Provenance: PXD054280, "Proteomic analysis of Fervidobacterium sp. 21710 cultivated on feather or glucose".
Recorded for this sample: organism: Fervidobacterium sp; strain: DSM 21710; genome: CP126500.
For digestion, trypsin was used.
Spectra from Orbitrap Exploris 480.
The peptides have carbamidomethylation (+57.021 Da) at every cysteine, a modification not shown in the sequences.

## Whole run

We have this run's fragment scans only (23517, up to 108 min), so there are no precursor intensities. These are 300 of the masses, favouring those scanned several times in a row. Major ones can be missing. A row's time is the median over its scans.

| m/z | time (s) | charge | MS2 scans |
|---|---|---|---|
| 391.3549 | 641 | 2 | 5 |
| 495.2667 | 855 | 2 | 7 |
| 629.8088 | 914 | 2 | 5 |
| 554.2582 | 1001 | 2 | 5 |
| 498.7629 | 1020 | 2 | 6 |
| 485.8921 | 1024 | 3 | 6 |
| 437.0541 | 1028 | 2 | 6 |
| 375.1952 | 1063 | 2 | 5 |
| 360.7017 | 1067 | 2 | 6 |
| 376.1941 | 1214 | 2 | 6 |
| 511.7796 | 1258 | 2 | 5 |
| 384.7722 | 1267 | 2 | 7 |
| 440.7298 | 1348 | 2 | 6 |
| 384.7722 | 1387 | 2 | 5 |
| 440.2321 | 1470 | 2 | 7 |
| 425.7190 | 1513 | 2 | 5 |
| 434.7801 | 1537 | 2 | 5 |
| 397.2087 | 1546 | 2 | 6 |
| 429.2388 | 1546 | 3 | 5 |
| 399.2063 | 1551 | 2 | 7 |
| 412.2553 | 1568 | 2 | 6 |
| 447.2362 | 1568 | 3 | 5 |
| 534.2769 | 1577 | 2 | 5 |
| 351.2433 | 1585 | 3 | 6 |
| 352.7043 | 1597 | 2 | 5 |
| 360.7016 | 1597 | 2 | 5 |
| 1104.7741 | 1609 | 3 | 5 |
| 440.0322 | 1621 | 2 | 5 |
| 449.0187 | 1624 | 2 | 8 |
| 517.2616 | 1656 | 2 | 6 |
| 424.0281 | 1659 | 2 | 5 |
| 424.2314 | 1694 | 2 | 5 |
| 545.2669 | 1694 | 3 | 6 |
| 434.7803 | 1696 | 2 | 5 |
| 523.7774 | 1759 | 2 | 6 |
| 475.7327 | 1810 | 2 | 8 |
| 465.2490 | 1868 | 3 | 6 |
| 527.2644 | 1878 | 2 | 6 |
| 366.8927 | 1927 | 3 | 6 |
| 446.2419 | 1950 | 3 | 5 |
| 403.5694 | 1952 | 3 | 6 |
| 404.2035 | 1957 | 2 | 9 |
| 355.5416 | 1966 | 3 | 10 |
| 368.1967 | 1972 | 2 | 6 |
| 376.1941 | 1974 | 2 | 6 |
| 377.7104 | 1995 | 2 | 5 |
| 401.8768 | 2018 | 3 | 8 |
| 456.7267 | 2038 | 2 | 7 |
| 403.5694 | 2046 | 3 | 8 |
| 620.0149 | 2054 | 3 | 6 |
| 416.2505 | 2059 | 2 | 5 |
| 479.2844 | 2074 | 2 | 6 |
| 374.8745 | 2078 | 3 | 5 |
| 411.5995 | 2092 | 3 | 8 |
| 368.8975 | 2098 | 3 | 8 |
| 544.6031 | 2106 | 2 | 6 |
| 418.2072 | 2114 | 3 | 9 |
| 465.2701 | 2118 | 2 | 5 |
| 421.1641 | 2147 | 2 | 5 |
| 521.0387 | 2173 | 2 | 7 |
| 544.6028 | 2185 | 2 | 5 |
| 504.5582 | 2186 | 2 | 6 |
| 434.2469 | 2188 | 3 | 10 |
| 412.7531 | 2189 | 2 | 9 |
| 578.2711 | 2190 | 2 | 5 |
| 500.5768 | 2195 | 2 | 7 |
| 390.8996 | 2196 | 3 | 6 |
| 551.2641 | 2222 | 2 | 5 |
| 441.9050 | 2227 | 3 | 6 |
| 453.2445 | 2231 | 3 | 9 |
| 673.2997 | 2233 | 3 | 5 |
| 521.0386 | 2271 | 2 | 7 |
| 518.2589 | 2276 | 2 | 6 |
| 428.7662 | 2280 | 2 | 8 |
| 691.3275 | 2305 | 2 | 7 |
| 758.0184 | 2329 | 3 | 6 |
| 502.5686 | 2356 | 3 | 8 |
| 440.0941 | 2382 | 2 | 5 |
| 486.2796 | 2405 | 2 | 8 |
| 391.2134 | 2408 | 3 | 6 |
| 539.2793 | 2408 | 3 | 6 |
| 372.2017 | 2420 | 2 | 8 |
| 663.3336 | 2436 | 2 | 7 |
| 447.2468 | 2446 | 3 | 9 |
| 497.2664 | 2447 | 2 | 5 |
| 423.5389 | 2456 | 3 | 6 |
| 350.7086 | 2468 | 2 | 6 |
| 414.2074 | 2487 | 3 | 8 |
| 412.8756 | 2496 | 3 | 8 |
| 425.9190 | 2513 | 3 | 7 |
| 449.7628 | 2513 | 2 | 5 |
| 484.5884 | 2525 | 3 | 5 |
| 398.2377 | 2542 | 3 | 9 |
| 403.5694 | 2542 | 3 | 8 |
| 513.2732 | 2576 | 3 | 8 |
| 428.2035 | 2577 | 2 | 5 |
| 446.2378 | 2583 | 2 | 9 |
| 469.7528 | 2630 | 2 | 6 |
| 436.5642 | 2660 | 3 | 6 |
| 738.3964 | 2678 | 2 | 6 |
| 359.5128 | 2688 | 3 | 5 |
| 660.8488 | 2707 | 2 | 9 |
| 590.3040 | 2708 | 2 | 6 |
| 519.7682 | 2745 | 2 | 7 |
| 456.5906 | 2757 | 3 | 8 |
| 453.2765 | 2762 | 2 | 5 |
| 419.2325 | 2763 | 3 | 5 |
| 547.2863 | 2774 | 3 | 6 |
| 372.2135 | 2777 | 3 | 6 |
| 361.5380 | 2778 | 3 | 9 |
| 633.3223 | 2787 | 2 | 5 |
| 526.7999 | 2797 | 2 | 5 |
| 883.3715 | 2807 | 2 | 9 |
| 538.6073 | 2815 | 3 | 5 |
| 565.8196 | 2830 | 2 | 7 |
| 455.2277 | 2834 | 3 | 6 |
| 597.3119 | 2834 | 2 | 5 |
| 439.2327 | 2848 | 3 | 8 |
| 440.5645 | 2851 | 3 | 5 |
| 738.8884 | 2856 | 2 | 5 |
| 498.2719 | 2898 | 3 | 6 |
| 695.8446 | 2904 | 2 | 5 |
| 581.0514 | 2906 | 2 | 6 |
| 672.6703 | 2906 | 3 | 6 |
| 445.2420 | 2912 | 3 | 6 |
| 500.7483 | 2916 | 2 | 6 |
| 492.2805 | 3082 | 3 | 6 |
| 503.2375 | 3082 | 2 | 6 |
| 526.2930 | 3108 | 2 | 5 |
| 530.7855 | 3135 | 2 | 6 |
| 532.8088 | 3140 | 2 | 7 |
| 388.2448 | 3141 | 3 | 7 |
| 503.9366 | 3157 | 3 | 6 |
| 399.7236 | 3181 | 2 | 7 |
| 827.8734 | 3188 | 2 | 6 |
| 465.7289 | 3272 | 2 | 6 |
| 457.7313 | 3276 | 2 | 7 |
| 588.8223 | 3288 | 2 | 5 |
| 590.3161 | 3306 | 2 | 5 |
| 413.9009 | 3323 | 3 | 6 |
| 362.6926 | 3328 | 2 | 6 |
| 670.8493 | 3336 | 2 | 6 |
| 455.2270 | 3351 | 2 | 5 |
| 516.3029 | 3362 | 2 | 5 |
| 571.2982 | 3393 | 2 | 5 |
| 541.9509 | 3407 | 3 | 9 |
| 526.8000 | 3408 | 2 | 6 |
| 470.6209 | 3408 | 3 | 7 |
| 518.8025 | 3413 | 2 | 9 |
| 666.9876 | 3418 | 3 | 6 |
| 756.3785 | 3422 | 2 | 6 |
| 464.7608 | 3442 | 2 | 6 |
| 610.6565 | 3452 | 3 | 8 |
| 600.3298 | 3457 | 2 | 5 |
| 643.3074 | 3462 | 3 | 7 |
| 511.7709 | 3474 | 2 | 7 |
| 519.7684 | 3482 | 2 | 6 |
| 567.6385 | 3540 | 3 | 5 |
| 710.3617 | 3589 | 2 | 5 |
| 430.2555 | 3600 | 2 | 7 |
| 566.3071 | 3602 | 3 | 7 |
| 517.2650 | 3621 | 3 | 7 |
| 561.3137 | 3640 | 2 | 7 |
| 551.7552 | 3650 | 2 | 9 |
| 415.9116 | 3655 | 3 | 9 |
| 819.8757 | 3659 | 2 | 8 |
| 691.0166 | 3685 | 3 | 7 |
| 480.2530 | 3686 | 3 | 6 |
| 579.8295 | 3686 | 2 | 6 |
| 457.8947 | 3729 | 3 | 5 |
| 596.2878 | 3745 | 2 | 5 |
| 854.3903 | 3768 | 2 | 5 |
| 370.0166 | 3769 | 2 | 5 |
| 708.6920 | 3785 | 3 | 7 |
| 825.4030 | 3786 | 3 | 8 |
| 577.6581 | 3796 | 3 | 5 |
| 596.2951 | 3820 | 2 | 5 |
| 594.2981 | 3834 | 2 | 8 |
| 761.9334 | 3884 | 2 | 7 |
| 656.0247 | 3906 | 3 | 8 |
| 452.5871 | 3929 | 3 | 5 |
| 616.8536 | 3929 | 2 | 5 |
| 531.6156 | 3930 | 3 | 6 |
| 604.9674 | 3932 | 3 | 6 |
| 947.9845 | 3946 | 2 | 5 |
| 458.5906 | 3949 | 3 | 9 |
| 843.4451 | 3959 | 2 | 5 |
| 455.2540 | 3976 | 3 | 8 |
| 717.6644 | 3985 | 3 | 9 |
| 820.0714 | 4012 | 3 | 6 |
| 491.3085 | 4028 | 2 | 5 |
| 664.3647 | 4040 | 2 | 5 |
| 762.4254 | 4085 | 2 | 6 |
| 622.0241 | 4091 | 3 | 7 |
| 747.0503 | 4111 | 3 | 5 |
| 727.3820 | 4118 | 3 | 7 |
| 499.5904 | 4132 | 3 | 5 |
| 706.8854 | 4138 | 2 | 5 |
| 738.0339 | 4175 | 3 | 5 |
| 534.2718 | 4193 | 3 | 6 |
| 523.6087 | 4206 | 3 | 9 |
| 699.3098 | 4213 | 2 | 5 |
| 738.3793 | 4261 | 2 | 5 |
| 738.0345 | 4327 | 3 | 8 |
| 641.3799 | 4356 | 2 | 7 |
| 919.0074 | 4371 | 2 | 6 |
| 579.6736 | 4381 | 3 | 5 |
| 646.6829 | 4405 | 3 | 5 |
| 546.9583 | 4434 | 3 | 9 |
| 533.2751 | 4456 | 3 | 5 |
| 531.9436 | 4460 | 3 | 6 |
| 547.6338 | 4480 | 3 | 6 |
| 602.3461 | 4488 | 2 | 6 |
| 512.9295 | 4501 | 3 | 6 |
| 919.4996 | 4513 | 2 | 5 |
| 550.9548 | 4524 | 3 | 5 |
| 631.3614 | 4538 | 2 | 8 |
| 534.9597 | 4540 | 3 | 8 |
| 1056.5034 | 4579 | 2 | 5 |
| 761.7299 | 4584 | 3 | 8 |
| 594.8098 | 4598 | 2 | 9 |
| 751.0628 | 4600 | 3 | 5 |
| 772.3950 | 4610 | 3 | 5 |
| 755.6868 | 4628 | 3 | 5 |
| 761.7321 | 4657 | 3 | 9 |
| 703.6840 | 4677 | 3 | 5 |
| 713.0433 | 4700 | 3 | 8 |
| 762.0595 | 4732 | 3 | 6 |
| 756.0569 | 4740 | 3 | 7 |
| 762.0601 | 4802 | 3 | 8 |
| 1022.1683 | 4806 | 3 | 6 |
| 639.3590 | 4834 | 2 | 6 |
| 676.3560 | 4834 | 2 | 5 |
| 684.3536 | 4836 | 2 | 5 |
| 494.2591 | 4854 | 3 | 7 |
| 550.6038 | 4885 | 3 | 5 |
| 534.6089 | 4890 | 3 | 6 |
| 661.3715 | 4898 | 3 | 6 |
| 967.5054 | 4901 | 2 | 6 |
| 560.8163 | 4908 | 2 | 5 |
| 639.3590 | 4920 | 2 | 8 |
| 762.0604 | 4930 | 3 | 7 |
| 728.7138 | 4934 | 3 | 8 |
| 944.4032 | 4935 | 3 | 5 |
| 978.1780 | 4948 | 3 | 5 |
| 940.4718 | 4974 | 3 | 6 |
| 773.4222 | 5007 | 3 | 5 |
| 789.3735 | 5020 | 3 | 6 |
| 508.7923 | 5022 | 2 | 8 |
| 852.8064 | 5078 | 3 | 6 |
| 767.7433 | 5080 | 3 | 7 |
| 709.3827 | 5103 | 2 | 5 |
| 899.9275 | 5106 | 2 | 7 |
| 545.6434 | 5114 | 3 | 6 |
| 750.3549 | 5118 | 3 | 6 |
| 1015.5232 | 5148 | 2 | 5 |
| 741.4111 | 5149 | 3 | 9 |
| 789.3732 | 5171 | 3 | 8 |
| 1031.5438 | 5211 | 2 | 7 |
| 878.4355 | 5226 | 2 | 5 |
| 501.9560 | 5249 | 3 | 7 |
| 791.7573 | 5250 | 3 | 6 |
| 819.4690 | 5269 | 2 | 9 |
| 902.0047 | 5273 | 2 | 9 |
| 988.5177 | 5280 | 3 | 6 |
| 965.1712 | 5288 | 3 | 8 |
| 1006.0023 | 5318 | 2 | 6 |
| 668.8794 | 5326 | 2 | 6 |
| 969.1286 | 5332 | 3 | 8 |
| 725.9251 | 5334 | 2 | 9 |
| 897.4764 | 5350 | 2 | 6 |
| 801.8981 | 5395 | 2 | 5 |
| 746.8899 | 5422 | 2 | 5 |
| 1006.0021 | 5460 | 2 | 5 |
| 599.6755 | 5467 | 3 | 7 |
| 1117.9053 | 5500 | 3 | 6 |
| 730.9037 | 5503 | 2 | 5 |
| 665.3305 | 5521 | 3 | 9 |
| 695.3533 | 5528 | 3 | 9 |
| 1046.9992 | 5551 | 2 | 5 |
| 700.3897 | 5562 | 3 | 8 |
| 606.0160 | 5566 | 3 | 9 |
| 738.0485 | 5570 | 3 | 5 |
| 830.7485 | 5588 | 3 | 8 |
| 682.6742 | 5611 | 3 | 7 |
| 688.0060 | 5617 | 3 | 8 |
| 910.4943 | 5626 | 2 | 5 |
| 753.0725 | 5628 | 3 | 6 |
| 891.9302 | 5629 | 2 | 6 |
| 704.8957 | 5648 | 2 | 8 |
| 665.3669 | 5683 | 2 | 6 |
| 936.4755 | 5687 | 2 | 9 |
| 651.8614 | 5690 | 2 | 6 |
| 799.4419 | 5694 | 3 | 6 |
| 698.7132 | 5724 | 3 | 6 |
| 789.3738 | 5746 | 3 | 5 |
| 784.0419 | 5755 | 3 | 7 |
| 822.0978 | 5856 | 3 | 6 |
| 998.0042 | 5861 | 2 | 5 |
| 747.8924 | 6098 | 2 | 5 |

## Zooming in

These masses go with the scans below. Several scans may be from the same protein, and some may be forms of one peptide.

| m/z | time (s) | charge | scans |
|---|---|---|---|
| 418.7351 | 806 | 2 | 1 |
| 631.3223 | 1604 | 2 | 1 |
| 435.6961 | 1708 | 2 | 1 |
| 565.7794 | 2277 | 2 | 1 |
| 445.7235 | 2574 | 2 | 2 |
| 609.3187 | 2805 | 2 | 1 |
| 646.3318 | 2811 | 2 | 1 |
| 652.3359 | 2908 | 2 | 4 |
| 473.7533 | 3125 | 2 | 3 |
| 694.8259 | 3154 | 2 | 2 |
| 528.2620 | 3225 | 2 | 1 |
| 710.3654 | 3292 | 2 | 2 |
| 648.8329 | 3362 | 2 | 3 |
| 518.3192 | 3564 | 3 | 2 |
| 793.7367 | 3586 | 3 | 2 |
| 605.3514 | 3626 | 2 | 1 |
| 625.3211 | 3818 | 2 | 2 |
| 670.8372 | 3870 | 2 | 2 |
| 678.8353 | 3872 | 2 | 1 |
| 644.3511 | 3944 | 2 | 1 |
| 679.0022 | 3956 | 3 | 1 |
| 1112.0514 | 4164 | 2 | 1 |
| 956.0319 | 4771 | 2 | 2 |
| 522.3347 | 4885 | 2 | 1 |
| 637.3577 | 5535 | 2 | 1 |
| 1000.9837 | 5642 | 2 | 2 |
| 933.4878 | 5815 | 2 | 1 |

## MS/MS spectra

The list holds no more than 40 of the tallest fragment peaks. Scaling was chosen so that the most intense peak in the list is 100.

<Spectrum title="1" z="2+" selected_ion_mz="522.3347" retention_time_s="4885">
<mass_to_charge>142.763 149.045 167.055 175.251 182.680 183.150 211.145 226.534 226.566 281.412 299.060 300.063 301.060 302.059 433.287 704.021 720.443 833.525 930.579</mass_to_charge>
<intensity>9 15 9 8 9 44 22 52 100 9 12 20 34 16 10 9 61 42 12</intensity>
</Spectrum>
Labelled peaks: y6 720.443, y7 +L 833.525, y8 +P 930.579, b2 +LP 211.145, a2 183.150
Potential peptides: {"LPLGLVYLR": 0.90}

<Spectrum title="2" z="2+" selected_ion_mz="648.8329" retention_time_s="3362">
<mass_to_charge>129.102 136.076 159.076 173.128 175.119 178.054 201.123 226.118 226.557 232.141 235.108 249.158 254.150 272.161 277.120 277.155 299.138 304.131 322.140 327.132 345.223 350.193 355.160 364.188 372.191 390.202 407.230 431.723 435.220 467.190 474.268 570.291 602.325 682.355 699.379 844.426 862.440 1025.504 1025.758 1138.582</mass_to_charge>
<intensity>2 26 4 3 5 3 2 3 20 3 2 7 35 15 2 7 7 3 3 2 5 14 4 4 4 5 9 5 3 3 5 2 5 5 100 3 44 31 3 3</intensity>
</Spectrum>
Labelled peaks: y1 +R 175.119, y2 +G 232.141, y3 +L 345.223, y4 +E 474.268, y5 +Q 602.325, y6 +P 699.379, y6^2 350.193, y7 +Y 862.440, y7^2 431.723, y8 +Y 1025.504, y9 +L 1138.582, b2 +AS 159.076, b3 +L 272.161, b4 +Y 435.220, y6-NH3 682.355, y7-H2O 844.426, b3-H2O 254.150, a4 407.230, internal SL-CO 173.128, internal SL 201.123, internal PQ 226.118, internal LY-CO 249.158, internal LY 277.155, internal YY-CO 299.138, internal YY 327.132, internal PQE 355.160, internal SLY 364.188, imm Y 136.076
Potential peptides: {"ASLYYPQELGR": 0.99}

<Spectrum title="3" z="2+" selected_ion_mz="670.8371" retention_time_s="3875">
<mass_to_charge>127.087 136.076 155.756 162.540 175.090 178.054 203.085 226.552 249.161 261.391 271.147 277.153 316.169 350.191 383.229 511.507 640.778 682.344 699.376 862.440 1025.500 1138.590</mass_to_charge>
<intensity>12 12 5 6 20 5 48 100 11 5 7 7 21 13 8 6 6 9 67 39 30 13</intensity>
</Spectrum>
Labelled peaks: y6 699.376, y6^2 350.191, y7 +Y 862.440, y8 +Y 1025.500, y9 +L 1138.590, b2 +AM 203.085, b3 +L 316.169, y6-NH3 682.344, a2 175.090, internal LY-CO 249.161, internal LY 277.153, imm Y 136.076
Potential peptides: {"AMLYYPQELGR": 0.90}

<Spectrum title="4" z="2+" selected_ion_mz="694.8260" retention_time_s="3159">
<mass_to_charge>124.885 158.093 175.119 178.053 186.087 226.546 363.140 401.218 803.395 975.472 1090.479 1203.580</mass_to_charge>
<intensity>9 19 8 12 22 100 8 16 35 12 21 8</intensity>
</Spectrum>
Labelled peaks: y1 +R 175.119, y3 +PE 401.218, y7 803.395, y9 +GD 975.472, y10 +D 1090.479, y11 +L 1203.580, b2 +NA 186.087, a2 158.093
Potential peptides: {"NALDGDGPFTPER": 0.99}

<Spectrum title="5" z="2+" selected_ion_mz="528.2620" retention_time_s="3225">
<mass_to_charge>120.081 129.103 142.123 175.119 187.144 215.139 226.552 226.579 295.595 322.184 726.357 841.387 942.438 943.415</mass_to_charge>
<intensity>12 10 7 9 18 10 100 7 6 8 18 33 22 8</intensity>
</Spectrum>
Labelled peaks: y1 +R 175.119, y2 +F 322.184, y5 +QFE 726.357, y6 +D 841.387, y7 +T 942.438, b2 +LT 215.139, a2 187.144, imm F 120.081
Potential peptides: {"LTDQFEFR": 0.99}

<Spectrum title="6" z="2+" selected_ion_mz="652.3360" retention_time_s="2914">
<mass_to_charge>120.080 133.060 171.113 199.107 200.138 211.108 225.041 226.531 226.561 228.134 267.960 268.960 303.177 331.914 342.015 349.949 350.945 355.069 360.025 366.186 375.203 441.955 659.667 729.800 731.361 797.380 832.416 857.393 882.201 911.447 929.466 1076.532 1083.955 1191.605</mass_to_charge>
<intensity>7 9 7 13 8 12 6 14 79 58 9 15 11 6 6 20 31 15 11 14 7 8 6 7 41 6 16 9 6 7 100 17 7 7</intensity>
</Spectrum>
Labelled peaks: y2 +QR 303.177, y6 731.361, y6^2 366.186, y7 +T 832.416, y8 +P 929.466, y9 +F 1076.532, b2 +IN 228.134, b3 +F 375.203, y8-H2O 911.447, b2-NH3 211.108, a2 200.138, internal PT-CO 171.113, internal PT 199.107, imm F 120.080
Potential peptides: {"INFPTPTTEQR": 0.99}

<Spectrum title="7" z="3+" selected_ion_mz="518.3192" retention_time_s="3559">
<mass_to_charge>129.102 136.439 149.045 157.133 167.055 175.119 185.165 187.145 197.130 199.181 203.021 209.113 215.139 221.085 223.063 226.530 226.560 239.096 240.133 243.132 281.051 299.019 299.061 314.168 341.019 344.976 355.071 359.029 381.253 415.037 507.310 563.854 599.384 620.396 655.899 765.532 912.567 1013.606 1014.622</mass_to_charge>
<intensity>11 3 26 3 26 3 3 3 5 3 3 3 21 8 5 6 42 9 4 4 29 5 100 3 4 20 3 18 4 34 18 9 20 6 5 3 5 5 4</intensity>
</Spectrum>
Labelled peaks: y1 +R 175.119, y5 599.384, y8 +GQK 912.567, y9 +T 1013.606, y9^2 507.310, y10^2 +I 563.854, y11^2 +L 620.396, y12^2 +A 655.899, b2 +EL 243.132, b3 +A 314.168, a2 215.139
Potential peptides: {"ELALITGQKPLITR": 0.99}

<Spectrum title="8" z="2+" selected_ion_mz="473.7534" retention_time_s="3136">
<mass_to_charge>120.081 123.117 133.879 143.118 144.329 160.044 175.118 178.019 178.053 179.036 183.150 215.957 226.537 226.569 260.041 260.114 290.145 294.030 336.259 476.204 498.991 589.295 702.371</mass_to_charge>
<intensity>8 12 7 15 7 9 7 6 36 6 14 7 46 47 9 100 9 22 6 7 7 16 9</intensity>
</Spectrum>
Labelled peaks: y1 +R 175.118, y2 +D 290.145, y4 +AD 476.204, y5 +I 589.295, y6 +I 702.371, imm F 120.081
Potential peptides: {"FPIIADDR": 0.90}

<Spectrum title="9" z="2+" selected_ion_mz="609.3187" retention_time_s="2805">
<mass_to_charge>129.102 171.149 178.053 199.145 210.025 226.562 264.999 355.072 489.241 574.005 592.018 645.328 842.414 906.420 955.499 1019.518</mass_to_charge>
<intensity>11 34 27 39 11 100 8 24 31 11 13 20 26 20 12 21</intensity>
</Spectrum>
Labelled peaks: y5 489.241, y7 +GV 645.328, y9 +NM(ox) 906.420, b2 +VV 199.145, y9-CH4SO 842.414, y10-CH4SO 955.499, a2 171.149
Potential peptides: {"VVINM(ox)GVGEGAR": 0.90}

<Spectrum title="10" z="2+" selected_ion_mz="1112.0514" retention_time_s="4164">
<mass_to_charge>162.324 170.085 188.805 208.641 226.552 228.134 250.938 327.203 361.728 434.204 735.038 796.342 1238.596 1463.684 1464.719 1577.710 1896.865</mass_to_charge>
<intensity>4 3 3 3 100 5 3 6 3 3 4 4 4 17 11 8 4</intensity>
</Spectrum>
Labelled peaks: y6 796.342, y10 1238.596, y12 +PQ 1463.684, y13 +N 1577.710, y16 +YGV 1896.865, b3 +VVQ 327.203
Potential peptides: {"VVQYGVNPQTEVIDYDEVR": 0.60}

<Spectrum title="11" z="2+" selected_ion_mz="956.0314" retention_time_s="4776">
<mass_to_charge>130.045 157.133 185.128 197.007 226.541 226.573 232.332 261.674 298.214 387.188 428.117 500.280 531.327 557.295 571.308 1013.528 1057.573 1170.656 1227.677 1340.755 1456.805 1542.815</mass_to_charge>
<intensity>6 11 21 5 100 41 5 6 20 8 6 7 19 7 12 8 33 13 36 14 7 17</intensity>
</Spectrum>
Labelled peaks: y5 531.327, y10 1057.573, y11 +L 1170.656, y12 +G 1227.677, y13 +L 1340.755, y15 +SD 1542.815, b2 +AI 185.128, b3 +L 298.214, b6 +ASD 571.308, a2 157.133, internal LASD 387.188
Potential peptides: {"AILASDLGLTPVNDGTVVR": 0.90}

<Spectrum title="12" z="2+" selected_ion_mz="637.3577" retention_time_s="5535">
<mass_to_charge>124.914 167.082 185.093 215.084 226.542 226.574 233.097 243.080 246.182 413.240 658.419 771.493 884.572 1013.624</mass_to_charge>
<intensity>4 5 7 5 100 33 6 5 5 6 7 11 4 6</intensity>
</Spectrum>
Labelled peaks: y2 +VK 246.182, y6 658.419, y7 +I 771.493, y8 +I 884.572, y9 +E 1013.624, b2-H2O 243.080, a2 233.097, internal IIAD 413.240
Potential peptides: {"EMEIIADLIVK": 0.99}

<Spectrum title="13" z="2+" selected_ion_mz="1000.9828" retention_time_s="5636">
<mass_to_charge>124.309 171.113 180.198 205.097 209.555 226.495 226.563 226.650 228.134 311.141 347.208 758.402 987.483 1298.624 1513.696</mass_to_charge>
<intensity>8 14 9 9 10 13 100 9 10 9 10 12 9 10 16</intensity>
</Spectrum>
Labelled peaks: y7 758.402, y9 +DN 987.483, y13 1513.696, b2 +AV 171.113, b3 +G 228.134
Potential peptides: {"AVGFLSEFYDNPIDNATK": 0.90}

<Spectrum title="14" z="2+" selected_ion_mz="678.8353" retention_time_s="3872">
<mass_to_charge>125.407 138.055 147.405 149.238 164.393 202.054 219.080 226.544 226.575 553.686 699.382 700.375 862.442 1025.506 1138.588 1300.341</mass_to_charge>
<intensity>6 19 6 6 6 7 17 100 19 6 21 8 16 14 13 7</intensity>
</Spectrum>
Relative to scan 3, this peptide measures about 16.00 Da heavier. The peaks in common include scan 3's y6, y7, y8 and y9. Shifted by that mass: scan 3's b2 to 219.080.
Labelled peaks: y6 699.382, y7 +Y 862.442, y8 +Y 1025.506, y9 +L 1138.588, b2 +AM(ox) 219.080
Potential peptides: {"AM(ox)LYYPQELGR": 0.90}

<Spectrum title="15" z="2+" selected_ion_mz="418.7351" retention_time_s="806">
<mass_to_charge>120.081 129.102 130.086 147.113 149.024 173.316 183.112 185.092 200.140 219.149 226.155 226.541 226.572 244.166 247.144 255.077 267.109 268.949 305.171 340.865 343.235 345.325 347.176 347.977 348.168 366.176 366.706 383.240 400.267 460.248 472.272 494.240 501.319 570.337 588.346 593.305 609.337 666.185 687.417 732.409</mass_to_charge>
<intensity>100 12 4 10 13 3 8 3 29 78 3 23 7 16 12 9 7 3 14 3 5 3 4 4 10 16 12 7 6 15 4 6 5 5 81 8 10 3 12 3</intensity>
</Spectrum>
Labelled peaks: y1 +K 147.113, y2 +P 244.166, y3 +V 343.235, y4 +E 472.272, y5 +H 609.337, y5^2 305.171, b4 494.240, b5 +V 593.305, y1-H2O 129.102, y1-NH3 130.086, y2-H2O 226.155, b3-NH3 348.168, a2 200.140, internal HEV 366.176
Potential peptides: {"NIHEVPK": 0.99}

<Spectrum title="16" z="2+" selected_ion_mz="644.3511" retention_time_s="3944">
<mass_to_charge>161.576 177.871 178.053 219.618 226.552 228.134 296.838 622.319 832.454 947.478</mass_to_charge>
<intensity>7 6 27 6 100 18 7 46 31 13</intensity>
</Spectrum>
Labelled peaks: y6 622.319, y8 +PI 832.454, y9 +D 947.478, b3 +GGL 228.134
Potential peptides: {"GGLLDPIPGGTYK": 0.90}

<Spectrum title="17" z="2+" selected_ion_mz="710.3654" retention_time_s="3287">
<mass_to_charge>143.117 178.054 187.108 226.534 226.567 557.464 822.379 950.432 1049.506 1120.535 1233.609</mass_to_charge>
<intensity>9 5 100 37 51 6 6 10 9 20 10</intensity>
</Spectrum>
Labelled peaks: y2 +PA 187.108, b9 950.432, b10 +V 1049.506, b11 +A 1120.535, b12 +L 1233.609, a2 143.117
Potential peptides: {"GLQVNDEHGVALPA": 0.90}

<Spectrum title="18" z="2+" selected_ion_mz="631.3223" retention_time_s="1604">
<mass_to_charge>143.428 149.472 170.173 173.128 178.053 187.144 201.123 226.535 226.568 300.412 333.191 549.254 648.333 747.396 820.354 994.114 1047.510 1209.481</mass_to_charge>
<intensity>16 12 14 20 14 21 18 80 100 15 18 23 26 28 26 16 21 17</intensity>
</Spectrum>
Labelled peaks: y3 +TGR 333.191, y5 +TD 549.254, y6 +V 648.333, y7 +V 747.396, y10 +DGQ 1047.510, a2 187.144
Potential peptides: {"LTDGQVVTDTGR": 0.90}

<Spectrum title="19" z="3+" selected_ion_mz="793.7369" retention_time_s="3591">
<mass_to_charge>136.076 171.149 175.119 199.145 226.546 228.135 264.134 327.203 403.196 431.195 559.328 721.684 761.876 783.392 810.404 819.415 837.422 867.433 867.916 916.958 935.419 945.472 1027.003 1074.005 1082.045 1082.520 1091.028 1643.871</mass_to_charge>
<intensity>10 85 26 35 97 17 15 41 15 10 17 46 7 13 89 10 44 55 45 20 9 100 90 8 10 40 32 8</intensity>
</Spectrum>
Labelled peaks: y1 +R 175.119, y4 +EVR 559.328, y6 +YD 837.422, y12^2 761.876, y13^2 +P 810.404, y14^2 +N 867.433, y15^2 +V 916.958, y16^2 +G 945.472, y17^2 +Y 1027.003, y18^2 +Q 1091.028, b2 +VV 199.145, b3 +Q 327.203, y6-H2O 819.415, y7-NH3 935.419, y18-NH3^2 1082.520, a2 171.149, internal VQ 228.135, imm Y 136.076
Potential peptides: {"VVQYGVNPQTEVIDYDEVRR": 0.99}

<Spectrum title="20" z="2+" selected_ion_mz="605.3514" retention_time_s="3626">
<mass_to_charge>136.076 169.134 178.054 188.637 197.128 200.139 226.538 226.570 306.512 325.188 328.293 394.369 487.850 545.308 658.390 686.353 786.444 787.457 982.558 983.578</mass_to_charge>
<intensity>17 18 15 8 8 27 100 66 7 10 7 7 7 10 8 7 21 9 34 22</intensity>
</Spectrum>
Labelled peaks: -
Potential peptides: no peptide assigned

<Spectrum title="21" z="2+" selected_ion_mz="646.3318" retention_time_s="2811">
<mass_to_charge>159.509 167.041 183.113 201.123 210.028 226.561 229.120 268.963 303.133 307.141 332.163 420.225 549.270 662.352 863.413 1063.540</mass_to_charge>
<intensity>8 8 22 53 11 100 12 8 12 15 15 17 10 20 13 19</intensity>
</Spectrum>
Labelled peaks: y2 +CK 307.141, y3 +L 420.225, y4 +E 549.270, y5 +I 662.352, y9 1063.540, b2 +EV 229.120, a2 201.123
Potential peptides: {"EVSSQVIELCK": 0.99}

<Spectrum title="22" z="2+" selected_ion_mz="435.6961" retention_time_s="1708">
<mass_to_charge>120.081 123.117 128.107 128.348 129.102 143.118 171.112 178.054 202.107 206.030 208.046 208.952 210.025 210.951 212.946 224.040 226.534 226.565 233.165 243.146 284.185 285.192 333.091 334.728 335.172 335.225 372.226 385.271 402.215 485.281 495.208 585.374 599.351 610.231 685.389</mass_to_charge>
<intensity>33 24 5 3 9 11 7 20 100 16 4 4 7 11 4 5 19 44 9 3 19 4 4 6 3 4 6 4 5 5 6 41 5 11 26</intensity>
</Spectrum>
Labelled peaks: y3 +GMK 335.172, y4 +C 495.208, y5 +D 610.231, y1-H2O 129.102, b2-H2O 243.146, a2 233.165, imm F 120.081
Potential peptides: {"FIDCGMK": 0.90}

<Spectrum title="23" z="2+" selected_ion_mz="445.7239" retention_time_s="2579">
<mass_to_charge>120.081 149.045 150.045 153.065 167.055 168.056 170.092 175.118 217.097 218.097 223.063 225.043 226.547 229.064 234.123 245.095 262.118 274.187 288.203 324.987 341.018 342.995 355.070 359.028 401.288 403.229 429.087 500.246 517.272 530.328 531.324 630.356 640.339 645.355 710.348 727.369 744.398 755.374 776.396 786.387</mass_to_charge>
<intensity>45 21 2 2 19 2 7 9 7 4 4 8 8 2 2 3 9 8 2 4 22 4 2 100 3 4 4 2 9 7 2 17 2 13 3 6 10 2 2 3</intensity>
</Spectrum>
Labelled peaks: y1 +R 175.118, y2 +L 288.203, y3 +I 401.288, y4 +E 530.328, y5 +D 645.355, y6 +M 776.396, b2-NH3 229.064, a2 218.097
Potential peptides: {"NMDEILR": 0.90}
Likely co-fragmented peptide: FNLNEVR/2 at m/z 446.24, with b2 262.118, y2 274.187, y3 403.229, y4 517.272, y5 630.356, y6 744.398

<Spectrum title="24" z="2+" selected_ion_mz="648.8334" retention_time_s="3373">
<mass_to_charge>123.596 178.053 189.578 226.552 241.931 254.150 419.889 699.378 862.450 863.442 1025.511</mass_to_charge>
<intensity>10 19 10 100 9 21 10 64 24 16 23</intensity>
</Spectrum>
The same precursor as scan 2 and at about the same time. Recurring here: scan 2's y6, y7 and y8.
Labelled peaks: y6 699.378, y7 +Y 862.450, y8 +Y 1025.511, b3-H2O 254.150
Potential peptides: {"ASLYYPQELGR": 0.90}

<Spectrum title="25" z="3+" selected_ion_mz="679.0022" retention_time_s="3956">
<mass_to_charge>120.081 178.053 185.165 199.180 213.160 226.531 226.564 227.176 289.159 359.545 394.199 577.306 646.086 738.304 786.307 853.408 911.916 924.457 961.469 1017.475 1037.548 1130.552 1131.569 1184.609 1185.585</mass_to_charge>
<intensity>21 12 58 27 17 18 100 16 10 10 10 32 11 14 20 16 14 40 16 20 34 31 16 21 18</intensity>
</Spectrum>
Labelled peaks: y5 577.306, y5^2 289.159, y7 +FE 853.408, y8 +A 924.457, y9 +I 1037.548, y10 +F 1184.609, y15^2 911.916, y16^2 +V 961.469, b2 +IV 213.160, a2 185.165, imm F 120.081
Potential peptides: {"IVEENEHFIAFEPYAAR": 0.90}

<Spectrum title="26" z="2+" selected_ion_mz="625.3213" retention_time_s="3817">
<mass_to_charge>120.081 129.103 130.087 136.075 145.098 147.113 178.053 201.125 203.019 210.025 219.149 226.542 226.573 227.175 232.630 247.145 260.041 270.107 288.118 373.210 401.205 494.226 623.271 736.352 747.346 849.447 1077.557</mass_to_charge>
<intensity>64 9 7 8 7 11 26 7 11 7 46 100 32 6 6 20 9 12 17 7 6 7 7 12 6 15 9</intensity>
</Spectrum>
Labelled peaks: y1 +K 147.113, y4 +SME 494.226, y5 +E 623.271, y6 +L 736.352, y7 +I 849.447, y9 +DI 1077.557, b3 +ATD 288.118, b4 +I 401.205, y1-H2O 129.103, y1-NH3 130.087, b3-H2O 270.107, a2 145.098, a4 373.210
Potential peptides: {"ATDIILESMEK": 0.99}

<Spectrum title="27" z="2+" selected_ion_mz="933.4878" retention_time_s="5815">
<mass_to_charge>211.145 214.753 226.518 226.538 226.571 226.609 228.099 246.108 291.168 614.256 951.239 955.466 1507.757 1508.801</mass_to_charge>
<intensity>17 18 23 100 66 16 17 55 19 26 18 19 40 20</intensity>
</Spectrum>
Labelled peaks: y3 +SGK 291.168, y5 +CY 614.256, y8 +IDL 955.466, y13 1507.757, b3 +SGT 246.108, b3-H2O 228.099
Potential peptides: {"SGTLPLTQLIDLCYSGK": 0.90}

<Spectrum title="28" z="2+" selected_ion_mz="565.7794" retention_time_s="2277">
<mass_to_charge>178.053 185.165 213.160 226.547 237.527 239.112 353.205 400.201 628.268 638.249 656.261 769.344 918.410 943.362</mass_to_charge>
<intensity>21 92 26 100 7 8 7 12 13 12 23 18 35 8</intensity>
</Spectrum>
Labelled peaks: y3 +HLM 400.201, y9 918.410, b2 +IV 213.160, a2 185.165, internal TH 239.112
Potential peptides: {"IVSGGTDTHLM": 0.55}

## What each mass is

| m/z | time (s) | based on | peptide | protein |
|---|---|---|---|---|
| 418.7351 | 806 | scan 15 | NIHEVPK | a variant or close relative of rplE |
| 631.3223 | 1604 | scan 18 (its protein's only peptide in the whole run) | LTDGQVVTDTGR | SRPBCC domain-containing protein (A0A7V4KDD5) (rests on one peptide) |
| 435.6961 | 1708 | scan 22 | FIDCGMK | Amidohydrolase (A0A7C4RX39) |
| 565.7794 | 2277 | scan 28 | IVSGGTDTHLM (uncertain) | glyA, if the peptide is right |
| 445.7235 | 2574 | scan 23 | NMDEILR | Peroxiredoxin (A0A172T3T1) |
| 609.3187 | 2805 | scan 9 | VVINM(ox)GVGEGAR | rplE |
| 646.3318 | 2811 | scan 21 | EVSSQVIELCK | glyA |
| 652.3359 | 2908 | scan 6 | INFPTPTTEQR | frr |
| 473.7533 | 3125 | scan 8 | FPIIADDR | Peroxiredoxin (A0A172T3T1) |
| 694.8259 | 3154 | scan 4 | NALDGDGPFTPER | buk |
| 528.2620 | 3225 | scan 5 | LTDQFEFR | buk |
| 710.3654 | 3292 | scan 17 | GLQVNDEHGVALPA | Peroxiredoxin (A0A172T3T1) |
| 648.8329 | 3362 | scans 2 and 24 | ASLYYPQELGR | a variant or close relative of Peroxiredoxin (A0A172T3T1) |
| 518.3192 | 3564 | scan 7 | ELALITGQKPLITR | rplE |
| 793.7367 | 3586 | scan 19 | VVQYGVNPQTEVIDYDEVRR | glyA |
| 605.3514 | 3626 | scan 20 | unlabelled | - |
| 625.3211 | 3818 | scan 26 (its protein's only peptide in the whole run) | ATDIILESMEK | Adenylosuccinate lyase (A0A172T4J1) (rests on one peptide) |
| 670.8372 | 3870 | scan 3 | AMLYYPQELGR | Peroxiredoxin (A0A172T3T1) |
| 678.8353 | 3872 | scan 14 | AM(ox)LYYPQELGR | Peroxiredoxin (A0A172T3T1) |
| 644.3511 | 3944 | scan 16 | GGLLDPIPGGTYK | buk |
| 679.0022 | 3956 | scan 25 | IVEENEHFIAFEPYAAR | Galactose-1-phosphate uridylyltransferase (A0A172T2P5) |
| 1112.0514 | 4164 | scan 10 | VVQYGVNPQTEVIDYDEVR (uncertain) | glyA, if the peptide is right |
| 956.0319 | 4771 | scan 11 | AILASDLGLTPVNDGTVVR | frr |
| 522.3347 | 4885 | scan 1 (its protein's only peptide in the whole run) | LPLGLVYLR | Uncharacterized protein (A0A172T2H1) (rests on one peptide) |
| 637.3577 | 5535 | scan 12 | EMEIIADLIVK | glyA |
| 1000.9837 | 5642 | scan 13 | AVGFLSEFYDNPIDNATK | Amidohydrolase (A0A7C4RX39) |
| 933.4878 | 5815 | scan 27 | SGTLPLTQLIDLCYSGK | buk |

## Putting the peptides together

- Scans 2, 3, 8, 14, 17, 23 and 24: 5 peptides of Peroxiredoxin (JM64_06260, A0A172T3T1, Fervidobacterium pennivorans) or of its close relatives.
- Scans 4, 5, 16 and 27: 4 peptides of Probable butyrate kinase (buk, A0A172T335, Fervidobacterium pennivorans). These scans cover residues 42-49, 74-86 and 201-230 of its 361 residues.
- Scans 6 and 11: 2 peptides of Ribosome-recycling factor (frr, A0A172T1K7, Fervidobacterium pennivorans). These scans cover residues 80-109 of its 184 residues.
- Scans 7, 9 and 15: 3 peptides of Large ribosomal subunit protein uL5 (rplE, A0A172T0S8, Fervidobacterium pennivorans) or of its close relatives.
- Scans 12, 19 and 21: 3 peptides of Serine hydroxymethyltransferase (glyA, A0A7V4KBW4, Fervidobacterium pennivorans). These scans cover residues 139-158, 374-384 and 403-413 of its 425 residues. Scans 10 and 28 may belong here too.
- Scans 13 and 22: 2 peptides of Amidohydrolase (ENT72_00100, A0A7C4RX39, Fervidobacterium pennivorans). These scans cover residues 203-220 and 306-312 of its 373 residues.